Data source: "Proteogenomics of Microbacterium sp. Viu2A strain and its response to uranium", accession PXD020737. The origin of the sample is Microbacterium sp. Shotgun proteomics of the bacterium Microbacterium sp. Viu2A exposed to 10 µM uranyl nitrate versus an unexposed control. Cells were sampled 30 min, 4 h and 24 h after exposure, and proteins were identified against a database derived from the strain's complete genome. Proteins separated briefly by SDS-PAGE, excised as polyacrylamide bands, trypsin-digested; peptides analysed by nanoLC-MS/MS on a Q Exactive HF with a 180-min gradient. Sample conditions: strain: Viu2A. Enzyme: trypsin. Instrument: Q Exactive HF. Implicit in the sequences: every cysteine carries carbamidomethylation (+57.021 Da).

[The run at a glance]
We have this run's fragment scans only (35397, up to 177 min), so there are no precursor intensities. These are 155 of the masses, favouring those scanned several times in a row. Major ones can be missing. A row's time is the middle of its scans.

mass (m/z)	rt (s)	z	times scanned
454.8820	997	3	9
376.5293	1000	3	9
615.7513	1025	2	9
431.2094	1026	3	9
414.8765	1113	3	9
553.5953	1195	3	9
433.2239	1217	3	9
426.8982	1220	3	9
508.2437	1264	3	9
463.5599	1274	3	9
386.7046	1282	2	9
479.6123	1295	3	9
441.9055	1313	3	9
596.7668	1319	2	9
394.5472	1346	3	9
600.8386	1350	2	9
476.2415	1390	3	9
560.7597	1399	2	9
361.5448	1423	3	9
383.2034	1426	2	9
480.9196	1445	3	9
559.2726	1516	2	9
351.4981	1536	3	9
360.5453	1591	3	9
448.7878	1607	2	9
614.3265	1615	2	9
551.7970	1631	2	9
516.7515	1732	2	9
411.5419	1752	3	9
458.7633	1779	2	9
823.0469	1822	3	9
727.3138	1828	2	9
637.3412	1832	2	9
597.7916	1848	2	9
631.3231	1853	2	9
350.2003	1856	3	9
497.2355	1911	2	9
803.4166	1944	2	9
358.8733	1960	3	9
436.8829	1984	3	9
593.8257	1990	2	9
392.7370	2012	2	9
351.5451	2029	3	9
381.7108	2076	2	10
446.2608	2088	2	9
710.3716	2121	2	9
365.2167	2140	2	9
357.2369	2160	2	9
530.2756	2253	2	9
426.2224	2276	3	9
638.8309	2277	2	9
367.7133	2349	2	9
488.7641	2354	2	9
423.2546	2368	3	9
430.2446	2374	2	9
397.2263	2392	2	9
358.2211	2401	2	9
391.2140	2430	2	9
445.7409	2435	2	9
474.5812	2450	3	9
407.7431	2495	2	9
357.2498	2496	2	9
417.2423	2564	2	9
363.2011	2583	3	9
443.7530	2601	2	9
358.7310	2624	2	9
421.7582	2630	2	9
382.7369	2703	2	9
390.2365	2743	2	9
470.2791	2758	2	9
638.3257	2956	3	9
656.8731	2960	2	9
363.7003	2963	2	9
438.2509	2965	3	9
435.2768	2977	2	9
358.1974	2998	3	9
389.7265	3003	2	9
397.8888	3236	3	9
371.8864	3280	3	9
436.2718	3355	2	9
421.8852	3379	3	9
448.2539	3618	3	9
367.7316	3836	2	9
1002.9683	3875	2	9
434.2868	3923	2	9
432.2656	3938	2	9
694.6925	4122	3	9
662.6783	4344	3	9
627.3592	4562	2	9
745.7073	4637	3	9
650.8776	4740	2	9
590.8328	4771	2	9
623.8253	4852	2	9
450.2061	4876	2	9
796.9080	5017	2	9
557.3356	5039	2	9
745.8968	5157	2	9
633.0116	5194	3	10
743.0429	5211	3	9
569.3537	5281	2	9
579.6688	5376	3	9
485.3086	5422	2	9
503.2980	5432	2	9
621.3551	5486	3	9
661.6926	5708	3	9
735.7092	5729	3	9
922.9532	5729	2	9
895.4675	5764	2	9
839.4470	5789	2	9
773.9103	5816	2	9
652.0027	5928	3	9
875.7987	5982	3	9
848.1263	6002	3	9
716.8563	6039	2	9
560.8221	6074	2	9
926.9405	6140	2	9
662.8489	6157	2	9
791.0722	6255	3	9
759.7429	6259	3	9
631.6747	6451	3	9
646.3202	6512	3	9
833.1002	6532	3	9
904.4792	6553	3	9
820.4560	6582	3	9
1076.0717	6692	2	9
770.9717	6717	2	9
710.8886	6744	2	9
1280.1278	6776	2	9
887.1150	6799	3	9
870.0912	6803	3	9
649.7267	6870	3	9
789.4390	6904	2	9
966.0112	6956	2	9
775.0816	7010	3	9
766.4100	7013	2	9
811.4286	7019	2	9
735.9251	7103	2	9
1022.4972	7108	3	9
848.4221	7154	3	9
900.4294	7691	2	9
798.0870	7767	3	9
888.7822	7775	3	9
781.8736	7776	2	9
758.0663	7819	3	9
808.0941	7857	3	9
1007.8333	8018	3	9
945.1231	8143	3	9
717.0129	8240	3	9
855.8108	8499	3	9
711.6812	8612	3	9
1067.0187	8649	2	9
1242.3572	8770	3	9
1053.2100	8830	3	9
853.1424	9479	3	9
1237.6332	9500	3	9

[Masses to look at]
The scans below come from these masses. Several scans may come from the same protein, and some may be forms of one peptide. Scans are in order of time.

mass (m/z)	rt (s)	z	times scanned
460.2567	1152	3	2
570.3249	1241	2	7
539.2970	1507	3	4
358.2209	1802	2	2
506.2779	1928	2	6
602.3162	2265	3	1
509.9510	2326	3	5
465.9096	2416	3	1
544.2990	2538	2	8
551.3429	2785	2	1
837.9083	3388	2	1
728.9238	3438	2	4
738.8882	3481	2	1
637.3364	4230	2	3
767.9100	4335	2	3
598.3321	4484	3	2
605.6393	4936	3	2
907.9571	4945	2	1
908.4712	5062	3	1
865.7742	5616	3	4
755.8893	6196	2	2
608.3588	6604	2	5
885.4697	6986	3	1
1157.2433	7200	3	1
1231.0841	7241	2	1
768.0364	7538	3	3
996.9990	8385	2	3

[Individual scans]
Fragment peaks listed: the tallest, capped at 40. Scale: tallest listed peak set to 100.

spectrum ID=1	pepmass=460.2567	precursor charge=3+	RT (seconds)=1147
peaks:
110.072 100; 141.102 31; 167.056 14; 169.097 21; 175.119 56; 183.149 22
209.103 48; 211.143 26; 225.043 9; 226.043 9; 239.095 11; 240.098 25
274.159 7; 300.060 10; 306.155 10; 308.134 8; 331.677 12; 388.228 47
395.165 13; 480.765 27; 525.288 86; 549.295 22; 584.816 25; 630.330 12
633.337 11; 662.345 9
Interpreted peaks:
mz,ion
110.072,imm. H
141.102,int PA-CO
169.097,int PA
175.119,y1
183.149,a2
209.103,int AH
211.143,b2
306.155,int PAH
480.765,y9^2
549.295,y10^2
584.816,y11^2
633.337,y12^2
Best match: LPAHATIETGGRR 0.90
From: Gamma-aminobutyraldehyde dehydrogenase (betB, A0A4Y4B6E3, Microbacterium maritypicum)

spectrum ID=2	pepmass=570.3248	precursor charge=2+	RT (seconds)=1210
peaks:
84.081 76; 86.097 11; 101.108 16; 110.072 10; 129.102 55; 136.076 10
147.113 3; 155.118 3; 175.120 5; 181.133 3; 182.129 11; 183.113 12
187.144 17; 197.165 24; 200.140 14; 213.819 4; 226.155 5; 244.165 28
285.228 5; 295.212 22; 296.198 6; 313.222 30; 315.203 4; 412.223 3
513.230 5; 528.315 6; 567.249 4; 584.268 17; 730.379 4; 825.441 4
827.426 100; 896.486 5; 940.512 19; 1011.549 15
Interpreted peaks:
mz,ion
84.081,imm. K-NH3
86.097,imm. L/I
101.108,a1
129.102,y1-H2O
147.113,y1
182.129,b2-H2O
183.113,b2-NH3
200.140,b2
226.155,y2-H2O
244.165,y2
285.228,a3
295.212,b3-H2O
296.198,b3-NH3
313.222,b3
315.203,y3
412.223,y4-NH3
513.230,int PSDVN
528.315,y5
584.268,int PSDVNA
730.379,y7
825.441,b8
827.426,y8
896.486,b9
940.512,y9
1011.549,y10
Best match: KALPSDVNAPK 0.99
From: Large ribosomal subunit protein bL20 (rplT, A0A4Y4B6B8, Microbacterium maritypicum)

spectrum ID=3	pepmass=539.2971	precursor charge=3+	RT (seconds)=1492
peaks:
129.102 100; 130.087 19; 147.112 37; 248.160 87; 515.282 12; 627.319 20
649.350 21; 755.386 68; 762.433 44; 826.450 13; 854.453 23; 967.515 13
Interpreted peaks:
mz,ion
129.102,y1-H2O
130.087,y1-NH3
147.112,y1
248.160,y2
627.319,b5
649.350,y6
755.386,b6
762.433,y7
826.450,a7
854.453,b7
Best match: RLNQDQVLSKADTK 0.90
From: 50S ribosomal protein L35 (rpmI, A0ACD4BA93, Microbacterium maritypicum)

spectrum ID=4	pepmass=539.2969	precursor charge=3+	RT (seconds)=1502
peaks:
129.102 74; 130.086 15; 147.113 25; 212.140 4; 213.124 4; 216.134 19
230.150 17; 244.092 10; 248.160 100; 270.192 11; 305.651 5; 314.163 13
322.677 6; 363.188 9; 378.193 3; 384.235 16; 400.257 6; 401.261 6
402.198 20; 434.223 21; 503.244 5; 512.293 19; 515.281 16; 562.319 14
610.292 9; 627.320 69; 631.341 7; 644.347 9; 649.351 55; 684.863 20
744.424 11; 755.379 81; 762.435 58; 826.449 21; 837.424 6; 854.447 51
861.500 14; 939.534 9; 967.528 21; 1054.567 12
The same precursor as scan 3 and at about the same time. Recurring here: that scan's b5, b6, b7, y1, y2, y6 and y7.
Interpreted peaks:
mz,ion
129.102,y1-H2O
130.086,y1-NH3
147.113,y1
216.134,int SK
230.150,y2-H2O
244.092,int QD
248.160,y2
270.192,b2
305.651,b5-NH3^2
314.163,b5^2
363.188,y3
378.193,b6^2
384.235,b3
400.257,int LSKA
402.198,int SKAD
434.223,y4
512.293,b4
562.319,y5
610.292,b5-NH3
627.320,b5
631.341,y6-H2O
649.351,y6
684.863,b12^2
744.424,y7-H2O
755.379,b6
762.435,y7
826.449,a7
837.424,b7-NH3
854.447,b7
861.500,y8
939.534,a8
967.528,b8
1054.567,b9
Best match: RLNQDQVLSKADTK 0.99
From: 50S ribosomal protein L35 (rpmI, A0ACD4BA93, Microbacterium maritypicum)

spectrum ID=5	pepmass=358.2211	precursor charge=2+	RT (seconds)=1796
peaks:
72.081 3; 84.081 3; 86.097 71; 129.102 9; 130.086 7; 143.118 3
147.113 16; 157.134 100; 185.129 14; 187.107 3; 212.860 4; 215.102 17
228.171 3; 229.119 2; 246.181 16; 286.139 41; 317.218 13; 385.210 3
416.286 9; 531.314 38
Interpreted peaks:
mz,ion
72.081,imm. V
84.081,imm. K-NH3
86.097,imm. L/I
129.102,y1-H2O
130.086,y1-NH3
147.113,y1
157.134,a2
185.129,b2
187.107,int DV-CO
215.102,int DV
228.171,y2-H2O
229.119,int ID
246.181,y2
286.139,int DVA
317.218,y3
385.210,int DVAV
416.286,y4
531.314,y5
Best match: AIDVAVK 0.99
From: BMP family ABC transporter substrate-binding protein (NMQ05_06230, A0ACD4B9L2, Microbacterium maritypicum)

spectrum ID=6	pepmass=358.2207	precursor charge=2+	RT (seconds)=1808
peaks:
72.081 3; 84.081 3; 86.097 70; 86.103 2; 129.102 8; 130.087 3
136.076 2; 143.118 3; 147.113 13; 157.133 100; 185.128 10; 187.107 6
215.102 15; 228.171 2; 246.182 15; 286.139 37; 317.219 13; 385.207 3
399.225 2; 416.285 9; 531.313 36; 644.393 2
The same precursor as scan 5 and at about the same time. Recurring here: scan 5's b2, y1, y2, y3, y4 and y5.
Interpreted peaks:
mz,ion
72.081,imm. V
84.081,imm. K-NH3
86.097,imm. L/I
129.102,y1-H2O
130.087,y1-NH3
147.113,y1
157.133,a2
185.128,b2
187.107,int DV-CO
215.102,int DV
228.171,y2-H2O
246.182,y2
286.139,int DVA
317.219,y3
385.207,int DVAV
399.225,b4
416.285,y4
531.313,y5
644.393,y6
Best match: AIDVAVK 0.99
From: BMP family ABC transporter substrate-binding protein (NMQ05_06230, A0ACD4B9L2, Microbacterium maritypicum)

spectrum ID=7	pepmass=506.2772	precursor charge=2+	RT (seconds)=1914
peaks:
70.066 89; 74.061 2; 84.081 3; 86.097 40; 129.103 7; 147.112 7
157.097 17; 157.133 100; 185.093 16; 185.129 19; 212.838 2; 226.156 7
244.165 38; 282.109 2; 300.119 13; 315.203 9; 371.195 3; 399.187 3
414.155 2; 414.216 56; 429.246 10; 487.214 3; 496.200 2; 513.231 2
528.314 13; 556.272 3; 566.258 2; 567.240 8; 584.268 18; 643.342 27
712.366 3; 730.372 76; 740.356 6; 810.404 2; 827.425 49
Relative to scan 2, the neutral mass is about 128.10 Da lighter. Shared peaks include scan 2's y1, y2, y3, y5, y7 and y8. Moved by the same mass: that scan's b3 to 185.129 (b2 here).
Interpreted peaks:
mz,ion
70.066,imm. P
84.081,imm. K-NH3
86.097,imm. L/I
129.103,y1-H2O
147.112,y1
157.097,int PS-CO
157.133,a2
185.093,int PS
185.129,b2
226.156,y2-H2O
244.165,y2
282.109,int PSD-H2O
300.119,int PSD
315.203,y3
399.187,int PSDV
414.216,y8^2
429.246,y4
513.231,int PSDVN
528.314,y5
584.268,int PSDVNA
643.342,y6
712.366,y7-H2O
730.372,y7
810.404,y8-NH3
827.425,y8
Best match: ALPSDVNAPK 0.99
From: Large ribosomal subunit protein bL20 (rplT, A0A4Y4B6B8, Microbacterium maritypicum)

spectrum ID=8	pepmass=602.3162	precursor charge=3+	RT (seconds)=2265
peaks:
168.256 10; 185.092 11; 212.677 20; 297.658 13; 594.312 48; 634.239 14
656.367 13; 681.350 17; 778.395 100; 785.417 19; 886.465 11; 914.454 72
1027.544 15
Interpreted peaks:
mz,ion
185.092,int PS
297.658,y5^2
594.312,y5
656.367,b6
681.350,y6
778.395,y7
785.417,b7
886.465,a8
914.454,b8
1027.544,b9
Best match: VRTEGIEELPSPHQGR 0.90
From: UDP-N-acetylenolpyruvoylglucosamine reductase (murB, A0AAD3X5M5, Microbacterium maritypicum)

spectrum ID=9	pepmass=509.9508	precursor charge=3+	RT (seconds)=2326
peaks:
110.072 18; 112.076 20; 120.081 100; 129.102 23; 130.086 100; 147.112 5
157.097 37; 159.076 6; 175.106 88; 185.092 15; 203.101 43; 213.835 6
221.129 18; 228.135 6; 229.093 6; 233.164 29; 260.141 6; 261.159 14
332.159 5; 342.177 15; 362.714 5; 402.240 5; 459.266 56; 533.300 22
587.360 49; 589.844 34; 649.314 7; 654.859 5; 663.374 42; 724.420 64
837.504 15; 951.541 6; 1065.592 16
Interpreted peaks:
mz,ion
110.072,imm. H
120.081,imm. F
175.106,a2
185.092,b2-H2O
203.101,b2
228.135,int LN
229.093,int NN
233.164,int FL-CO
261.159,int FL
332.159,b3-H2O
342.177,int LNN
362.714,y6^2
402.240,y3
459.266,y4
533.300,y9^2
587.360,y5
589.844,y10^2
654.859,y11-NH3^2
663.374,y11^2
724.420,y6
837.504,y7
951.541,y8
1065.592,y9
Best match: TTFLNNLHKGQVR 0.99
From: 30S ribosomal protein S1 (rpsA, A0ACD4B9M4, Microbacterium maritypicum)

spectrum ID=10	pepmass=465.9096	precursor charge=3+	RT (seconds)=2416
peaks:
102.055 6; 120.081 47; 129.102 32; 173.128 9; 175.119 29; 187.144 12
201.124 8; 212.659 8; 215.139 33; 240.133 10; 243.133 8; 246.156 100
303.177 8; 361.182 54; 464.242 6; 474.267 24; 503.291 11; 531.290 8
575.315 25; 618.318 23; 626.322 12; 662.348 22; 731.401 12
Interpreted peaks:
mz,ion
102.055,imm. E
120.081,imm. F
175.119,y1
215.139,a2
243.133,b2
246.156,y2
361.182,y3
474.267,y4
575.315,y5
662.348,y6
Best match: LEKESFSTIDAR 0.99
From: ABC transporter permease (NMQ05_11480, A0ACD4B2X1, Microbacterium maritypicum)
Likely also present: VTLSVEGAR/2 at m/z 466.26, with b2 201.124, y3 303.177, y5 531.290, y6 618.318, y7 731.401

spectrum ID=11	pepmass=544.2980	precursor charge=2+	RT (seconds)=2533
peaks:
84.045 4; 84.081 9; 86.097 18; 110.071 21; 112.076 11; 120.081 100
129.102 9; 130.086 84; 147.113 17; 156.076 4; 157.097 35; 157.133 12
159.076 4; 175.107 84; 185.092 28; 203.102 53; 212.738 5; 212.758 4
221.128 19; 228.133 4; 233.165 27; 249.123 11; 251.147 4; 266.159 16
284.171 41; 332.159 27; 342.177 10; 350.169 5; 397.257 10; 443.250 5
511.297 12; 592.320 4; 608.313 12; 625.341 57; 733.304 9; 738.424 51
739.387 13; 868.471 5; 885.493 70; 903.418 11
Against scan 9, this peptide measures about 440.25 Da lighter. Recurring here: scan 9's b2. Moved by the same mass: that scan's y5 to 147.113 (y1 here), y6 to 284.171 (y2 here), y7 to 397.257 (y3 here), y8 to 511.297 (y4 here), y9 to 625.341 (y5 here).
Interpreted peaks:
mz,ion
84.081,imm. K-NH3
86.097,imm. L/I
110.071,imm. H
120.081,imm. F
129.102,y1-H2O
130.086,y1-NH3
147.113,y1
175.107,a2
185.092,b2-H2O
203.102,b2
221.128,int TF-CO
228.133,int LN
249.123,int TF
266.159,y2-H2O
284.171,y2
332.159,b3-H2O
342.177,int LNN
350.169,b3
397.257,y3
443.250,y7^2
511.297,y4
608.313,y5-NH3
625.341,y5
738.424,y6
868.471,y7-NH3
885.493,y7
Best match: TTFLNNLHK 0.99
From: 30S ribosomal protein S1 (rpsA, A0ACD4B9M4, Microbacterium maritypicum)

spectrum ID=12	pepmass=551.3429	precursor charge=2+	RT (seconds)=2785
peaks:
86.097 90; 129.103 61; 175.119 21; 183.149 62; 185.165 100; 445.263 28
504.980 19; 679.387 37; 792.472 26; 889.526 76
Interpreted peaks:
mz,ion
86.097,imm. L/I
129.103,y1-H2O
185.165,a2
445.263,y8^2
679.387,y6
792.472,y7
889.526,y8
Best match: VIPLGVYGRK 0.90
From: Aminopeptidase N (pepN, A0AAD4A065, Microbacterium maritypicum)

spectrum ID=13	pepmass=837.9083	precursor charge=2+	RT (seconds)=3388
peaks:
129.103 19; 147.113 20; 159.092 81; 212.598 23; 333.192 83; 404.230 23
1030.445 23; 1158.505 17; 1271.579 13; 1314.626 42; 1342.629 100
Interpreted peaks:
mz,ion
129.103,y1-H2O
147.113,y1
159.092,imm. W
333.192,y2
404.230,y3
1030.445,b9
1158.505,b10
1271.579,b11
1314.626,a12
1342.629,b12
Best match: SDENLAREDQLAWK 0.90
From: 2-methylcitrate dehydratase (PWF71_15145, A0AAJ5VAD7, Microbacterium maritypicum)

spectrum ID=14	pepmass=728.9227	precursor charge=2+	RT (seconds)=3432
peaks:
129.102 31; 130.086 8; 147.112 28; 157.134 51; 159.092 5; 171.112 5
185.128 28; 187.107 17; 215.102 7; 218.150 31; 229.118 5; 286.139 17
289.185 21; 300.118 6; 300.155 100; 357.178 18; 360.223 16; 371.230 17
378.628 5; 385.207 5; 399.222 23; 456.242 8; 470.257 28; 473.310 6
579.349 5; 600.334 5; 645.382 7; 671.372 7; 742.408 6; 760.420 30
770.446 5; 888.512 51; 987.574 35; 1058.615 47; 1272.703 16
Relative to scan 5, the neutral mass is about 741.40 Da heavier. The peaks in common include that scan's b2 and y1. Shifted by that mass: scan 5's y2 to 987.574 (y10 here), y3 to 1058.615 (y11 here), y5 to 1272.703 (y13 here).
Interpreted peaks:
mz,ion
129.102,y1-H2O
130.086,y1-NH3
147.112,y1
157.134,a2
171.112,int VA
185.128,b2
187.107,int DV-CO
215.102,int DV
218.150,y2
229.118,int ID
286.139,int DVA
289.185,y3
300.155,b3
360.223,y4
371.230,a4
385.207,int DVAV
399.222,b4
470.257,b5
473.310,y5
579.349,y12^2
645.382,y7
742.408,y8-H2O
760.420,y8
888.512,y9
987.574,y10
1058.615,y11
1272.703,y13
Best match: AIDVAVKDATLAAAK 0.99
From: BMP family ABC transporter substrate-binding protein (NMQ05_06230, A0ACD4B9L2, Microbacterium maritypicum)

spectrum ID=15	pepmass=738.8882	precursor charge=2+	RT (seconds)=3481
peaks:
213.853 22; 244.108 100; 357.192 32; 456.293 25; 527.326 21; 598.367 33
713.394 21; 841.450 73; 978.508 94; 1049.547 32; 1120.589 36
Interpreted peaks:
mz,ion
244.108,b2
357.192,b3
456.293,y4
527.326,y5
598.367,y6
713.394,y7
841.450,y8
978.508,y9
1049.547,y10
1120.589,y11
Best match: GWLAAHQDAAPALR 0.99
From: Aminopeptidase N (pepN, A0AAD4A065, Microbacterium maritypicum)

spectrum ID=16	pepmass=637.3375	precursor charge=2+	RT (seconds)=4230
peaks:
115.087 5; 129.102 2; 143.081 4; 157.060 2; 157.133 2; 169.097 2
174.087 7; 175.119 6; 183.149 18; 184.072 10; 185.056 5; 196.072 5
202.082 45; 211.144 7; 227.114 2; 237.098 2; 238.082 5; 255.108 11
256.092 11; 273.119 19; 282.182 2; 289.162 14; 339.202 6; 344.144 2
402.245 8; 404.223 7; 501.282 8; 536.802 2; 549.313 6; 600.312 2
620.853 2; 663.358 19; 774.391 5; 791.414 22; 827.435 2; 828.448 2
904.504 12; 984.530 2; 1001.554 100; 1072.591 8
Interpreted peaks:
mz,ion
169.097,int AP
174.087,a2
175.119,y1
183.149,int PL-CO
184.072,b2-H2O
185.056,b2-NH3
202.082,b2
211.144,int PL
255.108,b3-H2O
256.092,b3-NH3
273.119,b3
282.182,int APL
289.162,y3
339.202,int PLQ
402.245,y4
501.282,y9^2
536.802,y10^2
549.313,y5
600.312,int PLQNF
663.358,y6
774.391,y7-NH3
791.414,y7
904.504,y8
984.530,y9-NH3
1001.554,y9
1072.591,y10
Best match: NSAPLQNFIGGR 0.99
From: Gamma-aminobutyraldehyde dehydrogenase (betB, A0A4Y4B6E3, Microbacterium maritypicum)

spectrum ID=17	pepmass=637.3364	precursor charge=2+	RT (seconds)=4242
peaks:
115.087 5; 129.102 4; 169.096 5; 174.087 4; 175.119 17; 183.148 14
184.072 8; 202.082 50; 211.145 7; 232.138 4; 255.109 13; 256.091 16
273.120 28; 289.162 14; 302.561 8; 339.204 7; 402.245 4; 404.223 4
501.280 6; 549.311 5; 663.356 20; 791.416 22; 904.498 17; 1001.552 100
The same precursor as scan 16 and at about the same time. Recurring here: that scan's y3, y4, y5, y6, y7, y8, y9 and y9^2.
Interpreted peaks:
mz,ion
169.096,int AP
174.087,a2
175.119,y1
183.148,int PL-CO
184.072,b2-H2O
202.082,b2
211.145,int PL
232.138,y2
255.109,b3-H2O
256.091,b3-NH3
273.120,b3
289.162,y3
339.204,int PLQ
402.245,y4
501.280,y9^2
549.311,y5
663.356,y6
791.416,y7
904.498,y8
1001.552,y9
Best match: NSAPLQNFIGGR 0.99
From: Gamma-aminobutyraldehyde dehydrogenase (betB, A0A4Y4B6E3, Microbacterium maritypicum)

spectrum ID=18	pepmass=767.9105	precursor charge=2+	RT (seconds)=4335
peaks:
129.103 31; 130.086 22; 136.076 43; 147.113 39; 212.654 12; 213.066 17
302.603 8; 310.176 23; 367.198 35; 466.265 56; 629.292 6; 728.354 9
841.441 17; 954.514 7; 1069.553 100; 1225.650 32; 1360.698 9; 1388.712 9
Interpreted peaks:
mz,ion
129.103,y1-H2O
130.086,y1-NH3
136.076,imm. Y
147.113,y1
310.176,y2
367.198,y3
466.265,y4
629.292,b5
728.354,b6
841.441,b7
954.514,b8
1069.553,b9
1225.650,b11
1388.712,b12
Best match: IDRDEVLLDVGYK 0.99
From: 30S ribosomal protein S1 (rpsA, A0ACD4B9M4, Microbacterium maritypicum)

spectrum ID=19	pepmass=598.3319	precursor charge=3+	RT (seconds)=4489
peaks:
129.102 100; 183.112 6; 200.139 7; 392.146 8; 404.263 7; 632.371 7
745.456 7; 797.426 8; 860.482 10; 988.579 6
Interpreted peaks:
mz,ion
183.112,b2-NH3
200.139,b2
797.426,y13^2
Best match: KAKEQVTHSLVYAYR 0.60
From: a variant or close relative of Large ribosomal subunit protein bL20 (rplT, A0A4Y4B6B8, Microbacterium maritypicum), if the peptide is right

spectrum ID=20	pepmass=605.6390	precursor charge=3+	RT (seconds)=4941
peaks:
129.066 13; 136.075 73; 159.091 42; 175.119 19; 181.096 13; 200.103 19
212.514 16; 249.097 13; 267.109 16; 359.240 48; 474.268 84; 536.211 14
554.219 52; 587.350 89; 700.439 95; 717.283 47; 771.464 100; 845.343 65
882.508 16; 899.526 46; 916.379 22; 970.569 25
Interpreted peaks:
mz,ion
136.075,imm. Y
175.119,y1
200.103,int QA
249.097,b2-H2O
267.109,b2
359.240,y3
474.268,y4
536.211,b5-H2O
554.219,b5
587.350,y5
700.439,y6
717.283,b6
771.464,y7
845.343,b7
882.508,y8-NH3
899.526,y8
916.379,b8
970.569,y9
Best match: EHSAEYQAQALIDLAR 0.99
From: 2-methylcitrate dehydratase (PWF71_15145, A0AAJ5VAD7, Microbacterium maritypicum)

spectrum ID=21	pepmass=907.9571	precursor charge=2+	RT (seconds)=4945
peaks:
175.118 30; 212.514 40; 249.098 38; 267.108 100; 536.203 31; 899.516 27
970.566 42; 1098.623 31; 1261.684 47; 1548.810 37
The same neutral mass as scan 20, in a different charge state and at about the same time. The peaks in common include that scan's b2, y1 and y9.
Interpreted peaks:
mz,ion
175.118,y1
249.098,b2-H2O
267.108,b2
536.203,b5-H2O
970.566,y9
1098.623,y10
1261.684,y11
1548.810,y14
Best match: EHSAEYQAQALIDLAR 0.90
From: 2-methylcitrate dehydratase (PWF71_15145, A0AAJ5VAD7, Microbacterium maritypicum)

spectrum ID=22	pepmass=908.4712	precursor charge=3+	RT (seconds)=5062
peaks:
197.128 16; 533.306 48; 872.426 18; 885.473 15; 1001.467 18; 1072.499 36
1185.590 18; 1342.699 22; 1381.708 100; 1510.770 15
Interpreted peaks:
mz,ion
197.128,int PV
533.306,y5
872.426,y8
885.473,b8
1001.467,y9
1072.499,y10
1185.590,y11
1342.699,b12
1381.708,y13
1510.770,y14
Best match: KWLETAGVNTLEPVIAESHDGTISR 0.90
From: Aminopeptidase N (pepN, A0AAD4A065, Microbacterium maritypicum)

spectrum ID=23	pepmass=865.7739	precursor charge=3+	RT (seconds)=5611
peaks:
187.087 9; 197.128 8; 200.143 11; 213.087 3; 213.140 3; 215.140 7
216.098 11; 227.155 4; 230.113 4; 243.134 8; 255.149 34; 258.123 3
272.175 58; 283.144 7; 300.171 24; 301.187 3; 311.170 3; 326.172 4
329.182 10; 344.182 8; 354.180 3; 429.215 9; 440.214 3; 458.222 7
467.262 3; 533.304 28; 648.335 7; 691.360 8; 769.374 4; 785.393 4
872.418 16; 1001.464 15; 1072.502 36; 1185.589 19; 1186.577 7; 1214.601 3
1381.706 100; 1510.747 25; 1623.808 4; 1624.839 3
Relative to scan 22, this peptide measures about 128.09 Da lighter. Shared peaks include that scan's y5, y8, y9, y10, y11, y13 and y14. Shifted by that mass: scan 22's b12 to 1214.601 (b11 here).
Interpreted peaks:
mz,ion
197.128,int PV
215.140,int TL
216.098,int NT
230.113,int TAG
243.134,int LE
272.175,a2
300.171,b2
311.170,int NTL-H2O
326.172,int EPV
329.182,int NTL
344.182,int LET
429.215,b3
458.222,int NTLE
533.304,y5
648.335,y6
691.360,y13^2
785.393,y7
872.418,y8
1001.464,y9
1072.502,y10
1185.589,y11
1214.601,b11
1381.706,y13
1510.747,y14
1623.808,y15
Best match: WLETAGVNTLEPVIAESHDGTISR 0.99
From: Aminopeptidase N (pepN, A0AAD4A065, Microbacterium maritypicum)

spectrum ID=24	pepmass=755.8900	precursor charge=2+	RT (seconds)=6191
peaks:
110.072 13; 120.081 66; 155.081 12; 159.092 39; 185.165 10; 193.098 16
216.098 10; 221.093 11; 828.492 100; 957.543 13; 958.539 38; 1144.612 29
Interpreted peaks:
mz,ion
120.081,imm. F
159.092,imm. W
193.098,a2
221.093,b2
828.492,y8
957.543,y9
Best match: GYFWEPTIVSGVR 0.90
From: Gamma-aminobutyraldehyde dehydrogenase (betB, A0A4Y4B6E3, Microbacterium maritypicum)

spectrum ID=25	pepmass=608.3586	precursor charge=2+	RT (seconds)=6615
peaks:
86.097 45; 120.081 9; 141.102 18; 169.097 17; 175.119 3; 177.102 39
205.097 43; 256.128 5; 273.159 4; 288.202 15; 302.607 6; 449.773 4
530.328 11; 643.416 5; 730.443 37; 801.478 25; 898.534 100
Interpreted peaks:
mz,ion
86.097,imm. L/I
120.081,imm. F
141.102,int PA-CO
169.097,int PA
175.119,y1
177.102,a2
205.097,b2
256.128,int PAS
288.202,y2
449.773,y8^2
530.328,y4
643.416,y5
730.443,y6
801.478,y7
898.534,y8
Best match: GFLPASLIELR 0.99
From: 30S ribosomal protein S1 (rpsA, A0ACD4B9M4, Microbacterium maritypicum)

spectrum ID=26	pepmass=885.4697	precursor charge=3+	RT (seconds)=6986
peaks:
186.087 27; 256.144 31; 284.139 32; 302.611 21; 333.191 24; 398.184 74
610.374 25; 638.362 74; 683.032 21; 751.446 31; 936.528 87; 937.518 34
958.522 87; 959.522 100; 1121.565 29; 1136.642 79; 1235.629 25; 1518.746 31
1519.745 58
Interpreted peaks:
mz,ion
186.087,int GQ
256.144,int PW-CO
284.139,int PW
333.191,y2
398.184,int PWN
638.362,b6
751.446,b7
936.528,b9
958.522,y8
959.522,y8 13C
1121.565,y9
1136.642,b11
1235.629,y10
1518.746,y12
Best match: REPVGVIGQVTPWNYPLNMAVWK 0.90
From: Gamma-aminobutyraldehyde dehydrogenase (betB, A0A4Y4B6E3, Microbacterium maritypicum)

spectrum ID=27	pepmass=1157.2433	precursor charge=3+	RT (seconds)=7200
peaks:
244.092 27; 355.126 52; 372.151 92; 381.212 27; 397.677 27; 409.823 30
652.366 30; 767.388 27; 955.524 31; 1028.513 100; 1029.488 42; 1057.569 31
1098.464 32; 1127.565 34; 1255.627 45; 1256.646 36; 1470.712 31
Interpreted peaks:
mz,ion
244.092,b2
355.126,b3-NH3
372.151,b3
381.212,y3
652.366,y6
767.388,y7
1028.513,y9
1127.565,y10
1255.627,y11
Best match: QDQLPSTHPIVAEINDLEDVQVNFDGITYAK 0.90
From: Aminopeptidase N (pepN, A0AAD4A065, Microbacterium maritypicum)

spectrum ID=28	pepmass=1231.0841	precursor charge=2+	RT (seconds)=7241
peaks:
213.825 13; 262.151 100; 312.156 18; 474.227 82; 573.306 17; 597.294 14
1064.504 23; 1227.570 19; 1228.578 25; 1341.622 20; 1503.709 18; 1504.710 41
Interpreted peaks:
mz,ion
262.151,y2
312.156,int VDP
474.227,y4
573.306,y5
1064.504,y9
1227.570,y10
1228.578,y10 13C
1503.709,y12
Best match: FVDPVDGEVYLYSQFEVPDSR 0.90
From: Aminopeptidase N (pepN, A0AAD4A065, Microbacterium maritypicum)

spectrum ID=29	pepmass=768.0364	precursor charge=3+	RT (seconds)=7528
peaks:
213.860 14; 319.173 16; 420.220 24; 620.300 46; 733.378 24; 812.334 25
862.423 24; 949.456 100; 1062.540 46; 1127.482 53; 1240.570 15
Interpreted peaks:
mz,ion
319.173,y3
420.220,y4
620.300,y6
733.378,y7
812.334,b7
862.423,y8
949.456,y9
1062.540,y10
1127.482,b10
1240.570,b11
Best match: HSWGNTELSDLLSELEATSGR 0.90
From: Aminopeptidase N (pepN, A0AAD4A065, Microbacterium maritypicum)

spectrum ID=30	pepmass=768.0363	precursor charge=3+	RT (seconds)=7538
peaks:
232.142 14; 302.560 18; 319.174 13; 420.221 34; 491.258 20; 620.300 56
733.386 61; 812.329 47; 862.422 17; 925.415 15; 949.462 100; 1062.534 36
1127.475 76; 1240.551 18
Same precursor as scan 29 and at about the same time. The peaks in common include scan 29's b11, y3, y4, y6, y7, y8, y9 and y10.
Interpreted peaks:
mz,ion
232.142,y2
319.174,y3
420.221,y4
491.258,y5
620.300,y6
733.386,y7
812.329,b7
862.422,y8
925.415,b8
949.462,y9
1062.534,y10
1127.475,b10
1240.551,b11
Best match: HSWGNTELSDLLSELEATSGR 0.99
From: Aminopeptidase N (pepN, A0AAD4A065, Microbacterium maritypicum)

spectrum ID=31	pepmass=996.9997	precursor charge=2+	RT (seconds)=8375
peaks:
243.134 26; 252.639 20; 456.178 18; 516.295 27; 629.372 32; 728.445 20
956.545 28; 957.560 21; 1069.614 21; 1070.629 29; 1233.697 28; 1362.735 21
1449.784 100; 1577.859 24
Interpreted peaks:
mz,ion
456.178,b5-H2O
516.295,y5
629.372,y6
728.445,y7
956.545,y9
Best match: DAETGASEYIDLVLGNIGR 0.60
From: Aminopeptidase N (pepN, A0AAD4A065, Microbacterium maritypicum), if the peptide is right

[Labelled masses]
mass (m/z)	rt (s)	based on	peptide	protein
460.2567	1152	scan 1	LPAHATIETGGRR	betB
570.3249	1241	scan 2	KALPSDVNAPK	rplT
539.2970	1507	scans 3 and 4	RLNQDQVLSKADTK	rpmI
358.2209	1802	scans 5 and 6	AIDVAVK	BMP family ABC transporter substrate-binding protein (A0ACD4B9L2)
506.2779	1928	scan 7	ALPSDVNAPK	rplT
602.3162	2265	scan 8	VRTEGIEELPSPHQGR	murB
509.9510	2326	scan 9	TTFLNNLHKGQVR	rpsA
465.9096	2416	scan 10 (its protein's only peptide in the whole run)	LEKESFSTIDAR	ABC transporter permease (A0ACD4B2X1) (rests on one peptide)
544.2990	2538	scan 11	TTFLNNLHK	rpsA
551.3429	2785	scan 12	VIPLGVYGRK	pepN
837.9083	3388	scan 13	SDENLAREDQLAWK	2-methylcitrate dehydratase (A0AAJ5VAD7)
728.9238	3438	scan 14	AIDVAVKDATLAAAK	BMP family ABC transporter substrate-binding protein (A0ACD4B9L2)
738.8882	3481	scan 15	GWLAAHQDAAPALR	pepN
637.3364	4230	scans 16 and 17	NSAPLQNFIGGR	betB
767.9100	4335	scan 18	IDRDEVLLDVGYK	rpsA
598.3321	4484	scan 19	KAKEQVTHSLVYAYR (uncertain)	a variant or close relative of rplT, if the peptide is right
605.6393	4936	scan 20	EHSAEYQAQALIDLAR	2-methylcitrate dehydratase (A0AAJ5VAD7)
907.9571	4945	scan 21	EHSAEYQAQALIDLAR	2-methylcitrate dehydratase (A0AAJ5VAD7)
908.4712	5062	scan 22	KWLETAGVNTLEPVIAESHDGTISR	pepN
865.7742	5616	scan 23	WLETAGVNTLEPVIAESHDGTISR	pepN
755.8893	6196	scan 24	GYFWEPTIVSGVR	betB
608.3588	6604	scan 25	GFLPASLIELR	rpsA
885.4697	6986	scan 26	REPVGVIGQVTPWNYPLNMAVWK	betB
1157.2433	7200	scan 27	QDQLPSTHPIVAEINDLEDVQVNFDGITYAK	pepN
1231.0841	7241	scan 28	FVDPVDGEVYLYSQFEVPDSR	pepN
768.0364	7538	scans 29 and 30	HSWGNTELSDLLSELEATSGR	pepN
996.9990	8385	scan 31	DAETGASEYIDLVLGNIGR (uncertain)	pepN, if the peptide is right

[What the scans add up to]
- Scans 1, 16, 17, 24 and 26: 4 peptides of Gamma-aminobutyraldehyde dehydrogenase (betB, A0A4Y4B6E3, Microbacterium maritypicum). These scans cover residues 8-19, 146-168, 348-360 and 365-377 of its 483 residues.
- Scans 2 and 7: 2 peptides of Large ribosomal subunit protein bL20 (rplT, A0A4Y4B6B8, Microbacterium maritypicum). These scans cover residues 115-125 of its 128 residues. Scan 19 may belong here too.
- Scans 5, 6 and 14: 2 peptides of BMP family ABC transporter substrate-binding protein (NMQ05_06230, A0ACD4B9L2, Microbacterium maritypicum). These scans cover residues 299-313 of its 373 residues.
- Scans 9, 11, 18 and 25: 4 peptides of 30S ribosomal protein S1 (rpsA, A0ACD4B9M4, Microbacterium maritypicum). These scans cover residues 48-60, 148-158 and 202-214 of its 484 residues.
- Scans 12, 15, 22, 23, 27, 28, 29 and 30: 7 peptides of Aminopeptidase N (pepN, A0AAD4A065, Microbacterium maritypicum). These scans cover residues 111-131, 212-221, 359-389, 417-437, 445-469 and 814-827 of its 850 residues. Scan 31 may belong here too.
- Scans 13, 20 and 21: 2 peptides of 2-methylcitrate dehydratase (PWF71_15145, A0AAJ5VAD7, Microbacterium maritypicum). These scans cover residues 12-25 and 289-304 of its 508 residues.